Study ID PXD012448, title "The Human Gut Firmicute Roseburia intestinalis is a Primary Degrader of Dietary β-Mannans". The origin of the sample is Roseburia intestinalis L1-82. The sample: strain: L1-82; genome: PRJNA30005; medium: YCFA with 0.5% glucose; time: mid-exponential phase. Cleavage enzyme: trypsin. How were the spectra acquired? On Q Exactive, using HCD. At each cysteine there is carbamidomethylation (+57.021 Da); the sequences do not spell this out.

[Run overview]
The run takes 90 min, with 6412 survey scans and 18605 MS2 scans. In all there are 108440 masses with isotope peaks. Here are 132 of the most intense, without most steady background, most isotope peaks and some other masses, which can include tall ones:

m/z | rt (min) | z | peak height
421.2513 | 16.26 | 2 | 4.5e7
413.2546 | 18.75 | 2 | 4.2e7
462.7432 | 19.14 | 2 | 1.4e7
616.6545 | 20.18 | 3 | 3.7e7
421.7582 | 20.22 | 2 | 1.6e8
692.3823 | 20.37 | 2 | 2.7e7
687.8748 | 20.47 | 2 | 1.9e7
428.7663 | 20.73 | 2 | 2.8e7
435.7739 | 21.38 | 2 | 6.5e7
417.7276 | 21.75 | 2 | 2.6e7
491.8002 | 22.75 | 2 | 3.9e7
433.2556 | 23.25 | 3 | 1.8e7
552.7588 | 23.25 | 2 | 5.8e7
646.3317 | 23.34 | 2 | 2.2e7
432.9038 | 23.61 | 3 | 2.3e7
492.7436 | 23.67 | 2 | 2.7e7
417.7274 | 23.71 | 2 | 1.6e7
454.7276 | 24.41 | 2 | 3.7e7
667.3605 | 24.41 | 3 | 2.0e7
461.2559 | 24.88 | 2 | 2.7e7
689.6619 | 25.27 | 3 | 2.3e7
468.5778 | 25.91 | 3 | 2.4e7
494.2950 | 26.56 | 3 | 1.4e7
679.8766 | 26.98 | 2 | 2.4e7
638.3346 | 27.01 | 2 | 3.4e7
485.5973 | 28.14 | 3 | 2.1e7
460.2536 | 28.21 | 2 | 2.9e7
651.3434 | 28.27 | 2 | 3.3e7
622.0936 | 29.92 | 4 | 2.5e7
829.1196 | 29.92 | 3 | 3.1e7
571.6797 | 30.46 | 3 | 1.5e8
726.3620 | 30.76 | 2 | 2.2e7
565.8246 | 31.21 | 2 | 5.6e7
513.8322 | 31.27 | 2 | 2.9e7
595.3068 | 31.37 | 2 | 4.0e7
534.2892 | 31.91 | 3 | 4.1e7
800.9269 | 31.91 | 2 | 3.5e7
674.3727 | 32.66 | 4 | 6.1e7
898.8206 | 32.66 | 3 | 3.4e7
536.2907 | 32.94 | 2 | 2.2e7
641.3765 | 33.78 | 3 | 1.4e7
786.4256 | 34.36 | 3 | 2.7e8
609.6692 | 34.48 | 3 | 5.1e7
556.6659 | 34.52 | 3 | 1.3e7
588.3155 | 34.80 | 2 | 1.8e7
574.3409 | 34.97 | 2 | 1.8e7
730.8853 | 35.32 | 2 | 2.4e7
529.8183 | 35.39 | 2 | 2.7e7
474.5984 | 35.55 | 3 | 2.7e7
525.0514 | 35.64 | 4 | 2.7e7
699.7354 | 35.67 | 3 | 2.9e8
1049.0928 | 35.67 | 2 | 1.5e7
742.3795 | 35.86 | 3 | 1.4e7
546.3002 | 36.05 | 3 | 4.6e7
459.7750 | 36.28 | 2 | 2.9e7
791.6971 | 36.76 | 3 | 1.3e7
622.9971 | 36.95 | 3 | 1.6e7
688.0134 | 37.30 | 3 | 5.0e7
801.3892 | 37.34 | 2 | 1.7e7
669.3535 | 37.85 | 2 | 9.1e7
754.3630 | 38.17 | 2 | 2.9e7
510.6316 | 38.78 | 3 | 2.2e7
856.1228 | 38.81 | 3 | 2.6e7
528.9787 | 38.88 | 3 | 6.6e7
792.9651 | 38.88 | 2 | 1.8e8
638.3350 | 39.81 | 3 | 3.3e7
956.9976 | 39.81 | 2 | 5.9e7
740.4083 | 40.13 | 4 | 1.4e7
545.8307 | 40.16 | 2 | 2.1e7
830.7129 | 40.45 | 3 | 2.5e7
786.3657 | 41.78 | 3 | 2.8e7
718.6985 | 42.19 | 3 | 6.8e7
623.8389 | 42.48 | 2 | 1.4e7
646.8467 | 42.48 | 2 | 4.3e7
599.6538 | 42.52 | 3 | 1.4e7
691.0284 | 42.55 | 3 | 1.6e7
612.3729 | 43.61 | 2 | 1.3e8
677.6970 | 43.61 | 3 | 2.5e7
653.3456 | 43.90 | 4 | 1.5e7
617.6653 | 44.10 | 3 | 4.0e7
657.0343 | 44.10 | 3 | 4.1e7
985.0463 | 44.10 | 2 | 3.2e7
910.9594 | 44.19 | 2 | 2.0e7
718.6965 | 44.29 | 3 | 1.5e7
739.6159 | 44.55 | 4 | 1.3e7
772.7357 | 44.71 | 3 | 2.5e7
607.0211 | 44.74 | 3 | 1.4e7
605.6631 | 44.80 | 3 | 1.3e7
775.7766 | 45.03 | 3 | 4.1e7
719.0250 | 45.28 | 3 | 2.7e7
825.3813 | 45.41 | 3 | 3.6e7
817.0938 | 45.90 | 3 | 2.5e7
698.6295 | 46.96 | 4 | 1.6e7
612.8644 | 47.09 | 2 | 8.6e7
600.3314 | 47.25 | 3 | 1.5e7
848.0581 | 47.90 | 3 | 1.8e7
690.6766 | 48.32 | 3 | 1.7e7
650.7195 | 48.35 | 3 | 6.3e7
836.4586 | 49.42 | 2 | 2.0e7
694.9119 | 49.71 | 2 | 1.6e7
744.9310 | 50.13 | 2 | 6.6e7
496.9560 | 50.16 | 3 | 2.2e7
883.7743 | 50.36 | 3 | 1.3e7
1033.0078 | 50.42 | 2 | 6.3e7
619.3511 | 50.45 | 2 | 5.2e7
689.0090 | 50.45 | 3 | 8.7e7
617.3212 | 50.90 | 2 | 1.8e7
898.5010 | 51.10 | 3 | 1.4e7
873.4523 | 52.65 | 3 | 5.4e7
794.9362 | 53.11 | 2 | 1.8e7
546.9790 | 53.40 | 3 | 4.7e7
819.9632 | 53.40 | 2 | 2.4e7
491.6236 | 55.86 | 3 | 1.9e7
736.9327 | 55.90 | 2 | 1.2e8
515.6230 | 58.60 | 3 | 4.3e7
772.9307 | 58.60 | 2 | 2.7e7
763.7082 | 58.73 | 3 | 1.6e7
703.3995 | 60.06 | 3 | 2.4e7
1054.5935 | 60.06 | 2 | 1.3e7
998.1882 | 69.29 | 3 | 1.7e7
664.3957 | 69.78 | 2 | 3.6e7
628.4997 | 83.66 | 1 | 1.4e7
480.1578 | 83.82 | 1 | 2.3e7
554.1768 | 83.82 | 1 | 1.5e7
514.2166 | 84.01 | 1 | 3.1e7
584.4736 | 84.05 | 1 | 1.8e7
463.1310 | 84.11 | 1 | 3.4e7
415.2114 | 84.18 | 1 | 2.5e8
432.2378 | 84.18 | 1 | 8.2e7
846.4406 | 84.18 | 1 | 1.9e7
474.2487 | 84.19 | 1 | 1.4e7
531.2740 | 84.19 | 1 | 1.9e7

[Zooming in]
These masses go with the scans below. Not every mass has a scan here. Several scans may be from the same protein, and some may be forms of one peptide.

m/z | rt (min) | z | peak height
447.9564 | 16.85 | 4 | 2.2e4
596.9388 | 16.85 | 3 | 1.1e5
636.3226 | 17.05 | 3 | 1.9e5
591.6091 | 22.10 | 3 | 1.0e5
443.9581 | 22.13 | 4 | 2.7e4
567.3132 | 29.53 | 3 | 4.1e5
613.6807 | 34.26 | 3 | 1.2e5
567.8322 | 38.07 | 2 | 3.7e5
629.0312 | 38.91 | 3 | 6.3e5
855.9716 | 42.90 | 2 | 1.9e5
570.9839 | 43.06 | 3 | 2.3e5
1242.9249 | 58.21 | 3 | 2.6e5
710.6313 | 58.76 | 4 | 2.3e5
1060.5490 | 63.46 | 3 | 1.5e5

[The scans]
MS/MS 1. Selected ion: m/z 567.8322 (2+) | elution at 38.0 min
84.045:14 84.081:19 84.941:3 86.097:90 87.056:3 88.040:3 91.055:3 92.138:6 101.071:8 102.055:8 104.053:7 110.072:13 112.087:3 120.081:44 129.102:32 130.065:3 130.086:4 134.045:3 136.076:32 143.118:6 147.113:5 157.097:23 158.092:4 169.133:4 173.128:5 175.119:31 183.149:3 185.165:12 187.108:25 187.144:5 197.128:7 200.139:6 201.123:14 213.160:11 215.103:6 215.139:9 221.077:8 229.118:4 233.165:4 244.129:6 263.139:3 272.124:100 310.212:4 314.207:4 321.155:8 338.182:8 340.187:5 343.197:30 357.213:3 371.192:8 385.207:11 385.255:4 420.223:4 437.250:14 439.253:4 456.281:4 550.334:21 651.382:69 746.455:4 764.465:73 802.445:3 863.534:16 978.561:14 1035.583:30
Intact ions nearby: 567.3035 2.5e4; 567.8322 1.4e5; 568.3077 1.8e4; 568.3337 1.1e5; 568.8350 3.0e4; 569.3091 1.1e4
Labelled peaks: {"b3": 272.12, "Imm-L/I": 86.10, "y6": 764.47, "y5": 651.38, "Imm-Y": 136.08, "a2": 129.10, "y1": 175.12, "y9": 1035.58, "a4": 343.20, "int DV-CO": 187.11, "b2": 157.10, "y4": 550.33, "y7": 863.53, "y3": 437.25, "y8": 978.56, "int VL-CO": 185.17, "int GDVL": 385.21, "int VL": 213.16, "int LT": 215.14, "y2": 338.18, "y2-NH3": 321.16, "b4": 371.19, "int LT-H2O": 197.13, "a3": 244.13, "int DV": 215.10, "int LT-CO": 187.14, "y6-H2O": 746.46, "y3-NH3": 420.22, "y1-NH3": 158.09, "int VLT": 314.21, "Imm-R-NH3": 112.09, "Imm-D": 88.04, "int VY": 263.14}
Sequence: VGDVLTIVYR
Certainty: very high
Protein: UPF0297 protein ROSINTL182_07845 (ROSINTL182_07845, C7GD44)

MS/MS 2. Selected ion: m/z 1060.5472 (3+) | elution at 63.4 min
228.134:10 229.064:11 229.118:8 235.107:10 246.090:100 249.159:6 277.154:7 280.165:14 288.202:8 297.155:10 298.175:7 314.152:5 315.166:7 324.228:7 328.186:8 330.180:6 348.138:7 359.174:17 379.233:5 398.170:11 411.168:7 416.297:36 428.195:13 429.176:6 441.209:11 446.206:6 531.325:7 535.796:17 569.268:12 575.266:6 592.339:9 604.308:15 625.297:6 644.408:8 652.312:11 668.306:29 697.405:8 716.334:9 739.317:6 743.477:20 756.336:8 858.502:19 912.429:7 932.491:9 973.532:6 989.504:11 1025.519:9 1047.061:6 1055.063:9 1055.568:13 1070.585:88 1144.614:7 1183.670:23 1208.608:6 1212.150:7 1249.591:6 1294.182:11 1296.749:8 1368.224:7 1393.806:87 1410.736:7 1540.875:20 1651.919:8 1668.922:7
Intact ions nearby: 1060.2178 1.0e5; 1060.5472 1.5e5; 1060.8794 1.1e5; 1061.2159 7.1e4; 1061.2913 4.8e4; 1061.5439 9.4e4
Labelled peaks: {"b2": 246.09, "y9": 1070.59, "y12": 1393.81, "y3": 416.30, "y10": 1183.67, "y13": 1540.88, "y6": 743.48, "y7": 858.50, "y9^2+": 535.80, "b3": 359.17, "b4-H2O": 428.20, "y18^2+ 13C": 1055.57, "int PTNQQ": 569.27, "int PTNQ": 441.21, "int SFY": 398.17, "b2-NH3": 229.06, "int NI": 228.13, "int SF": 235.11, "int NIS-H2O": 297.16, "int PTNQQF": 716.33, "y18^2+": 1055.06, "y10^2+": 592.34, "y5": 644.41, "y2": 288.20, "y11": 1296.75, "b6": 756.34, "y14-NH3": 1651.92, "int LD": 229.12, "int DVL": 328.19, "y12^2+": 697.41, "y21^2+": 1212.15, "int NIS": 315.17, "int PIL": 324.23, "y24^2+": 1410.74, "int YI": 277.15, "y4": 531.33, "y14": 1668.92, "b5-H2O": 575.27, "y8": 973.53, "b4": 446.21, "b4-NH3": 429.18, "b6-NH3": 739.32, "int YI-CO": 249.16}
Sequence: MNISFYINSPTNQQFPILPDDVLDKLR picked at isotope +1
Certainty: high
Protein: Beta-eliminating lyase (ROSINTL182_06076, C7G852)

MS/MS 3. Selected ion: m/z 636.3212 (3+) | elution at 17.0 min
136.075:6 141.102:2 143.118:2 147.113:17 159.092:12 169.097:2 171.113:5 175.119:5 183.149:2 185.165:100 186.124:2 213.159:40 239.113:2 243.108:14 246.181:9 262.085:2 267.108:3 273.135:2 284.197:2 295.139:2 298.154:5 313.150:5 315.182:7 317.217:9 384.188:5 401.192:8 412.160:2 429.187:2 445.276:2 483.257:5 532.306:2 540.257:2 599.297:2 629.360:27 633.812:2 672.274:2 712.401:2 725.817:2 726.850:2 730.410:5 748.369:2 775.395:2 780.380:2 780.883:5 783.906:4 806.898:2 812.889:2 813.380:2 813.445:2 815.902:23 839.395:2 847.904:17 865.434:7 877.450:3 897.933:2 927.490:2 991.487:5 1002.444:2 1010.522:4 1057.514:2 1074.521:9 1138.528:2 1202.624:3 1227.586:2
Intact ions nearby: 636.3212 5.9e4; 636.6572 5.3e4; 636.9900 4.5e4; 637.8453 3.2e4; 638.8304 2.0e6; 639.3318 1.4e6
Labelled peaks: {"a2": 185.17, "b2": 213.16, "y6": 629.36, "y15-CH4SO^2+": 815.90, "y15^2+": 847.90, "y1": 147.11, "int AGN": 243.11, "Imm-W": 159.09, "y10-CH4SO": 1074.52, "y2": 246.18, "y3": 317.22, "y6^2+": 315.18, "int PSQAV": 483.26, "int PSQ": 313.15, "int PSQA": 384.19, "y7": 730.41, "int VA": 171.11, "y9": 991.49, "y8": 877.45, "y11-CH4SO": 1202.62, "y10": 1138.53, "y15-NH3^2+": 839.40, "y4": 445.28, "y11^2+": 633.81, "b3": 284.20, "y12^2+": 726.85, "int M(+15.99)N": 262.09, "y7-H2O": 712.40, "int PSQ-H2O": 295.14, "y8-CH4SO": 813.45, "int AGNW": 429.19, "y5": 532.31, "int VA-CO": 143.12, "y9-CH4SO": 927.49}
Sequence: IVAGNWKM(+15.99)NM(+15.99)TPSQAVK
Certainty: very high
Protein: Triosephosphate isomerase (tpiA, C7GDN1)

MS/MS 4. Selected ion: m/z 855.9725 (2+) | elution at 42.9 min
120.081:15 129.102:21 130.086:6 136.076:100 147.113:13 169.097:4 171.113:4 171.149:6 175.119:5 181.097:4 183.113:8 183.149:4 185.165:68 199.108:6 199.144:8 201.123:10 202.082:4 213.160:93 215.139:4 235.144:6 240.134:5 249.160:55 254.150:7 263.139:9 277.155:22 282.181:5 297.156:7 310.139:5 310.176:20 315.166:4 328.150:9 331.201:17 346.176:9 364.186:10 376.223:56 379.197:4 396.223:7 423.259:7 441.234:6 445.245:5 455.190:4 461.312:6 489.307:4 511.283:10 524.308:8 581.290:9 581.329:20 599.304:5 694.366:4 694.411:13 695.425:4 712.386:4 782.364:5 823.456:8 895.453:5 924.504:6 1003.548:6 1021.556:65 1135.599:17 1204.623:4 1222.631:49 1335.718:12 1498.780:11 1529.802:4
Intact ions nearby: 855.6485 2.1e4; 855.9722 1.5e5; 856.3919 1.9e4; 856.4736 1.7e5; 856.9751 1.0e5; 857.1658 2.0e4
Labelled peaks: {"Imm-Y": 136.08, "b2": 213.16, "a2": 185.17, "y9": 1021.56, "b3": 376.22, "int YI-CO": 249.16, "y11": 1222.63, "int YI": 277.16, "y1-H2O": 129.10, "y2": 310.18, "y5": 581.33, "y10": 1135.60, "y6": 694.41, "y1": 147.11, "y12": 1335.72, "y13": 1498.78, "y9^2+": 511.28, "int YIS": 364.19, "int IS": 201.12, "int VY": 263.14, "int YIS-H2O": 346.18, "int PTE": 328.15, "y4": 524.31, "y7": 823.46, "int IS-H2O": 183.11, "y3": 423.26, "int ISN-H2O": 297.16, "int PTEL": 441.23, "y9-H2O": 1003.55, "y1-NH3": 130.09, "a4": 461.31, "int PT": 199.11, "int VY-CO": 235.14, "y8": 924.50, "int PTE-H2O": 310.14, "int PTELGT": 599.30, "int SN": 202.08, "int PT-H2O": 181.10, "b4": 489.31, "int TI": 215.14, "y11-H2O": 1204.62, "int LG": 171.11, "int ISN": 315.17}
Sequence: LVYISNPTELGTIYK
Certainty: very high
Protein: Beta-eliminating lyase (ROSINTL182_06076, C7G852)

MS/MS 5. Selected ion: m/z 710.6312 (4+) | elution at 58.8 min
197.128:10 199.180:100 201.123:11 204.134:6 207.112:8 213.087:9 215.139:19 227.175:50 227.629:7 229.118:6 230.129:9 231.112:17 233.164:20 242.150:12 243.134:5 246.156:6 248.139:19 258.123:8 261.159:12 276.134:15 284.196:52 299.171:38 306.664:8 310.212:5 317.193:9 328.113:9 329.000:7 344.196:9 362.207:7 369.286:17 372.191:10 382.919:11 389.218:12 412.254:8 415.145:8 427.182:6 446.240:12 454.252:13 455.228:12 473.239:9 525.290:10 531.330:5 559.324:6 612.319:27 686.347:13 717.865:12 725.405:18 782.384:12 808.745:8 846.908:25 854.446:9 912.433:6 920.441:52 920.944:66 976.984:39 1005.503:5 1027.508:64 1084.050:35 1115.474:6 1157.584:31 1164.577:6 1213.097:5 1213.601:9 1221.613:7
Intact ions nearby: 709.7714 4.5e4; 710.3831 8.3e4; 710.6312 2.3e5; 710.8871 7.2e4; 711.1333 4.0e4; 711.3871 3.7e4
Labelled peaks: {"a2": 199.18, "y15^2+ 13C": 920.94, "y17^2+": 1027.51, "b3": 284.20, "y15^2+": 920.44, "b2": 227.18, "y16^2+": 976.98, "int GIQ": 299.17, "y18^2+": 1084.05, "y19^2+": 1157.58, "y6": 612.32, "y14^2+": 846.91, "int FL-CO": 233.16, "int LT": 215.14, "int QF-CO": 248.14, "y7": 725.41, "int QF": 276.13, "y4": 454.25, "int FL": 261.16, "int IQF": 389.22, "int IQ": 242.15, "int GIQF": 446.24, "y13^2+": 782.38, "y12^2+": 717.87, "int IS": 201.12, "int LT-H2O": 197.13, "y5": 525.29, "y8": 854.45, "y20-NH3^2+ 13C": 1213.60, "y3": 317.19, "int FLT-H2O": 344.20, "y6^2+": 306.66, "int LGIQ": 412.25, "y4^2+": 227.63, "int FLT": 362.21, "y20^2+": 1221.61, "y2": 246.16, "y10": 1164.58, "int EI": 243.13, "y20-NH3^2+": 1213.10}
Sequence: LLGIQFLTLFEENRYFEISAHAAR picked at isotope +1
Certainty: very high
Protein: Beta-eliminating lyase (ROSINTL182_06076, C7G852)

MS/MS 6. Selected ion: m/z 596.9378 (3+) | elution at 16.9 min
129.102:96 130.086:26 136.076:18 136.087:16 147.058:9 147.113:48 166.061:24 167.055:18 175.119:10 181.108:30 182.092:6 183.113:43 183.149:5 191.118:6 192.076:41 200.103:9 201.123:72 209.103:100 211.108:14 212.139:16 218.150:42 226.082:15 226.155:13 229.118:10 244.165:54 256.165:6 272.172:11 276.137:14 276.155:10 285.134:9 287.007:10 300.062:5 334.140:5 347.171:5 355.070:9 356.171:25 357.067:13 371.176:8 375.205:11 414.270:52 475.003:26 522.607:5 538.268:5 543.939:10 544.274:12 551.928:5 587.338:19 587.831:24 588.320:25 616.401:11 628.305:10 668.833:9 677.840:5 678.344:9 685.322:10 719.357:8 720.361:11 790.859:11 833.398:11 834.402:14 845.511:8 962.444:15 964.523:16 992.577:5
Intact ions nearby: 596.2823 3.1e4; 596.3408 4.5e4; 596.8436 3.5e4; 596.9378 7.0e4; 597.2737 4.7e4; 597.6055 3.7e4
Labelled peaks: {"b2": 209.10, "y1-H2O": 129.10, "y2": 244.17, "y1": 147.11, "a2": 181.11, "y1-NH3": 130.09, "b3": 356.17, "y2-H2O": 226.16, "y13^2+": 790.86, "int FAD": 334.14}
Sequence: AHFADESFEHM(+15.99)VQPK
Certainty: high
Protein: Beta-eliminating lyase (ROSINTL182_06076, C7G852)

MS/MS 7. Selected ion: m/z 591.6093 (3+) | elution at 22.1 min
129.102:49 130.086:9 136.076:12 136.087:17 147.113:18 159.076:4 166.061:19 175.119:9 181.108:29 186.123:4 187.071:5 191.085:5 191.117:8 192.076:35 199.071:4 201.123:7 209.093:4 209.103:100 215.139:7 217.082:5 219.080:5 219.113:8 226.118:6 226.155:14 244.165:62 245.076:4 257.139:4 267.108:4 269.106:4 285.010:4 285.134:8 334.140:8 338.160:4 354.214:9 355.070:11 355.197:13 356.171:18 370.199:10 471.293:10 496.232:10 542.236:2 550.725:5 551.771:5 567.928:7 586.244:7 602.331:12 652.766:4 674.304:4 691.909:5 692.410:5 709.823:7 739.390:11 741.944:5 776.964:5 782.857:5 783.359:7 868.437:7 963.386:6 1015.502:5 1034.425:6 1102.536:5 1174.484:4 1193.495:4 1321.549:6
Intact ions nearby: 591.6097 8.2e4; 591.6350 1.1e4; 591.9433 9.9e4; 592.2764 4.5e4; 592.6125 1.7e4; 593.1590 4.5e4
Against scan 6, this peptide measures about 15.99 Da lighter. Recurring here: scan 6's b2, b3, y1 and y2. Moved by the same mass, divided by the ion's charge: that scan's y13^2+ to 782.86.
Labelled peaks: {"b2": 209.10, "y2": 244.17, "y1-H2O": 129.10, "a2": 181.11, "y1": 147.11, "b3": 356.17, "y2-H2O": 226.16, "y3-NH3": 355.20, "y5": 602.33, "y6": 739.39, "y6^2+": 370.20, "y4": 471.29, "int HMVQ": 496.23, "y3-H2O": 354.21, "y1-NH3": 130.09, "int FA": 219.11, "int FA-CO": 191.12, "int HF": 285.13, "int FAD": 334.14, "y14^3+": 567.93, "y7": 868.44, "y13^2+ 13C": 783.36, "b10^2+": 586.24, "int QP": 226.12, "b9": 1034.43, "y9": 1102.54, "int ES": 217.08, "y13^2+": 782.86, "y9^2+": 551.77, "int AD": 187.07, "y8": 1015.50, "int DE": 245.08, "int HM": 269.11, "b3-H2O": 338.16, "int EH": 267.11, "int AD-CO": 159.08, "int HF-CO": 257.14, "int ES-H2O": 199.07, "b5": 542.24}
Sequence: AHFADESFEHMVQPK
Certainty: very high
Protein: Beta-eliminating lyase (ROSINTL182_06076, C7G852)

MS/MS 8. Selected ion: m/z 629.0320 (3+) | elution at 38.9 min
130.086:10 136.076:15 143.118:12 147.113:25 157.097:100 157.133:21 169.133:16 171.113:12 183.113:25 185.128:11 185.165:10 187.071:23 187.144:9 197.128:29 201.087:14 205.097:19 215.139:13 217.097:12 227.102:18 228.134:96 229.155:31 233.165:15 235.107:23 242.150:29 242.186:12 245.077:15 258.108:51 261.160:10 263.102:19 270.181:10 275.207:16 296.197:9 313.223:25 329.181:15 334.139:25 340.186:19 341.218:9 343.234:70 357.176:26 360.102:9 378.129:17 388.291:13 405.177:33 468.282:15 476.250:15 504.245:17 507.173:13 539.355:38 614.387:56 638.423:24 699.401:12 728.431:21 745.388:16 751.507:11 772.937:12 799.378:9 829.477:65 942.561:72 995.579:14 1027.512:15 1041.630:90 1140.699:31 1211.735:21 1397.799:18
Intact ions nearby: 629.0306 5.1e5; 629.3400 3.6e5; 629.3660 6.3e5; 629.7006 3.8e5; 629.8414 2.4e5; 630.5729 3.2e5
Labelled peaks: {"b2": 157.10, "b3": 228.13, "y9": 1041.63, "y8": 942.56, "y7": 829.48, "y5": 614.39, "int GEA": 258.11, "int FGEA": 405.18, "y10": 1140.70, "int IT-H2O": 197.13, "int GAL": 242.15, "int GEAV": 357.18, "a4": 313.22, "int FGE": 334.14, "y1": 147.11, "int GE": 187.07, "y11": 1211.74, "int AL-CO": 157.13, "y6": 728.43, "int FG": 205.10, "int PEL": 340.19, "int PE": 227.10, "y13": 1397.80, "b8": 745.39, "y2": 275.21, "int PELK": 468.28, "int LF-CO": 233.17, "int ITN": 329.18, "int EA": 201.09, "y3": 388.29, "int IT": 215.14, "y14^2+": 772.94, "y13^2+": 699.40, "int AV": 171.11, "int AV-CO": 143.12, "int LK": 242.19, "int AL": 185.13, "int LF": 261.16, "y1-NH3": 130.09, "int AVV": 270.18, "b4": 341.22, "int IT-CO": 187.14}
Sequence: VGALFGEAVVITNPELKK
Certainty: very high
Protein: Beta-eliminating lyase (ROSINTL182_06076, C7G852)
Probable second peptide in the scan: FDDEIVPVPVK/2 at m/z 629.34, with b2 263.10, y3 343.23, b3 378.13, b4 507.17, y5 539.36, y6 638.42, y7 751.51, y9 995.58

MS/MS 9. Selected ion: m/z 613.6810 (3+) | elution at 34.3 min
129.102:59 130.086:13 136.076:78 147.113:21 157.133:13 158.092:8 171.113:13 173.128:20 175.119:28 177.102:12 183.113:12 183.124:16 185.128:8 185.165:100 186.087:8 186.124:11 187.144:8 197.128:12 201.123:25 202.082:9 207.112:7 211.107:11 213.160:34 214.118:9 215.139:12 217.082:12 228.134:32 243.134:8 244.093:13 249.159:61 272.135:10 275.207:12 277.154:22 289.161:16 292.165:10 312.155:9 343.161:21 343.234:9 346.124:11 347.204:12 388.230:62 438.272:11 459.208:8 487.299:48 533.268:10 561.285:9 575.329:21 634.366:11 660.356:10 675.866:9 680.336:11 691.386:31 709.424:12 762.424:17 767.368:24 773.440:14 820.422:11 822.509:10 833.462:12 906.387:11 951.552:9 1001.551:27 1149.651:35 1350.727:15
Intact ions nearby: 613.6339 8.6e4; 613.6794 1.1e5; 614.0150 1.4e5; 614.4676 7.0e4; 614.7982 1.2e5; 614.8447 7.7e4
Compared with scan 4, the neutral mass is about 128.09 Da heavier. Recurring here: scan 4's b2 and y1. Shifted by that mass: that scan's y2 to 438.27 (y3 here), y5 to 709.42 (y6 here), y6 to 822.51 (y7 here), y7 to 951.55 (y8 here), y9 to 1149.65 (y10 here).
Labelled peaks: {"a2": 185.17, "Imm-Y": 136.08, "y1-H2O": 129.10, "y10": 1149.65, "b2": 213.16, "y1": 147.11, "y10^2+": 575.33, "y12": 1350.73, "y1-NH3": 130.09, "y6": 709.42, "y2": 275.21, "y3": 438.27, "y7": 822.51, "y12^2+": 675.87, "y8": 951.55}
Sequence: LVYISNPTELGTIYKK
Certainty: very high
Protein: Beta-eliminating lyase (ROSINTL182_06076, C7G852)

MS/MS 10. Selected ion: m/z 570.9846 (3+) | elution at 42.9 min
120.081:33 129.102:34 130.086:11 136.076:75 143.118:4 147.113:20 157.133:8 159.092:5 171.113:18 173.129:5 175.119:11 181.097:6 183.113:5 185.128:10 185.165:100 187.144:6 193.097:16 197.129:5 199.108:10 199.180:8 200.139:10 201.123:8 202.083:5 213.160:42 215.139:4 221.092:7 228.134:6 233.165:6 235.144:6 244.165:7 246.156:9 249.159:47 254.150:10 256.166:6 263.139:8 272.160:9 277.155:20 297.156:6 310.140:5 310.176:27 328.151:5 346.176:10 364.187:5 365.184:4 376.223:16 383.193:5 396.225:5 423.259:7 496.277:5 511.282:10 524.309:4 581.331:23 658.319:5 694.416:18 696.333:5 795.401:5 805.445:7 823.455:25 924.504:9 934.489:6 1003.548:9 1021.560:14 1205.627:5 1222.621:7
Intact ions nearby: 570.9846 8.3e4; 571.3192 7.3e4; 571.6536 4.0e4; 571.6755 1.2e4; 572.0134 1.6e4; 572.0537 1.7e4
Same neutral mass as scan 4, in a different charge state and at about the same time. Shared peaks include that scan's y4, y5, y6, y7, y8, y9, y9^2+ and y11.
Labelled peaks: {"a2": 185.17, "Imm-Y": 136.08, "int YI-CO": 249.16, "b2": 213.16, "y1-H2O": 129.10, "y2": 310.18, "y7": 823.46, "y5": 581.33, "int YI": 277.16, "y1": 147.11, "y6": 694.42, "int LG": 171.11, "b3": 376.22, "y9": 1021.56, "y1-NH3": 130.09, "int PT": 199.11, "int LGT-H2O": 254.15, "int YIS-H2O": 346.18, "y9^2+": 511.28, "y8": 924.50, "int LGT": 272.16, "y9-H2O": 1003.55, "int IS": 201.12, "int VY": 263.14, "y7-H2O": 805.45, "y3": 423.26, "y11": 1222.62, "int TI-CO": 187.14, "int PT-H2O": 181.10, "int VY-CO": 235.14, "int TI-H2O": 197.13, "int IS-CO": 173.13, "int PTE": 328.15, "int SN": 202.08, "int PTE-H2O": 310.14, "int IS-H2O": 183.11, "int YIS": 364.19, "int TI": 215.14, "y4": 524.31, "int LG-CO": 143.12}
Sequence: LVYISNPTELGTIYK
Certainty: very high
Protein: Beta-eliminating lyase (ROSINTL182_06076, C7G852)

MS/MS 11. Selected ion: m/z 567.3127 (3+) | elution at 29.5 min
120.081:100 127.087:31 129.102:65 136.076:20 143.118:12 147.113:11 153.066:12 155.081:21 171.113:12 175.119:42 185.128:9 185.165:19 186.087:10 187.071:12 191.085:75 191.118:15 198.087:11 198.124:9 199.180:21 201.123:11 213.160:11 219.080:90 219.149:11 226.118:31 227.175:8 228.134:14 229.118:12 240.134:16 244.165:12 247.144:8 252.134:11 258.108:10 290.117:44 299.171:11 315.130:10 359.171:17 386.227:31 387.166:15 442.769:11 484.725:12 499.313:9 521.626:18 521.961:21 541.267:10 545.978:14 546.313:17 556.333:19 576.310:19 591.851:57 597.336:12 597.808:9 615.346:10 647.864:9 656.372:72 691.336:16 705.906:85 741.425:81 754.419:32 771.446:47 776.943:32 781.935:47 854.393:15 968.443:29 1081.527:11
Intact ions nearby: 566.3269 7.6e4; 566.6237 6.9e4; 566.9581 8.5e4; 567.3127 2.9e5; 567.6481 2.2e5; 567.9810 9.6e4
Labelled peaks: no ion series assigned
Sequence: no reliable match

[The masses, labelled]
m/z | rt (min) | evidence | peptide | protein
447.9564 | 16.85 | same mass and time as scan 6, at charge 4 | AHFADESFEHM(+15.99)VQPK | Beta-eliminating lyase (C7G852)
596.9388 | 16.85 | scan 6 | AHFADESFEHM(+15.99)VQPK | Beta-eliminating lyase (C7G852)
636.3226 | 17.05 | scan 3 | IVAGNWKM(+15.99)NM(+15.99)TPSQAVK | tpiA
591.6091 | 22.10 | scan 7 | AHFADESFEHMVQPK | Beta-eliminating lyase (C7G852)
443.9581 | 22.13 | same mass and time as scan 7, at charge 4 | AHFADESFEHMVQPK | Beta-eliminating lyase (C7G852)
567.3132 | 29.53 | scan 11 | unknown | -
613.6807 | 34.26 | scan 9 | LVYISNPTELGTIYKK | Beta-eliminating lyase (C7G852)
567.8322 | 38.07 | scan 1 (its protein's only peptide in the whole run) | VGDVLTIVYR | UPF0297 protein ROSINTL182_07845 (C7GD44) (rests on one peptide)
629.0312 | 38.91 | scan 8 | VGALFGEAVVITNPELKK | Beta-eliminating lyase (C7G852)
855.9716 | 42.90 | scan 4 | LVYISNPTELGTIYK | Beta-eliminating lyase (C7G852)
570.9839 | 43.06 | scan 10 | LVYISNPTELGTIYK | Beta-eliminating lyase (C7G852)
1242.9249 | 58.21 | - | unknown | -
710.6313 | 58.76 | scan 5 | LLGIQFLTLFEENRYFEISAHAAR picked at isotope +1 | Beta-eliminating lyase (C7G852)
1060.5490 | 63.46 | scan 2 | MNISFYINSPTNQQFPILPDDVLDKLR picked at isotope +1 | Beta-eliminating lyase (C7G852)

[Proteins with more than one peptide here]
- Scans 2, 4, 5, 6, 7, 8, 9 and 10: 6 peptides of Beta-eliminating lyase (ROSINTL182_06076, C7G852). These scans cover residues 127-157, 211-228, 246-269 and 281-307 of its 349 residues.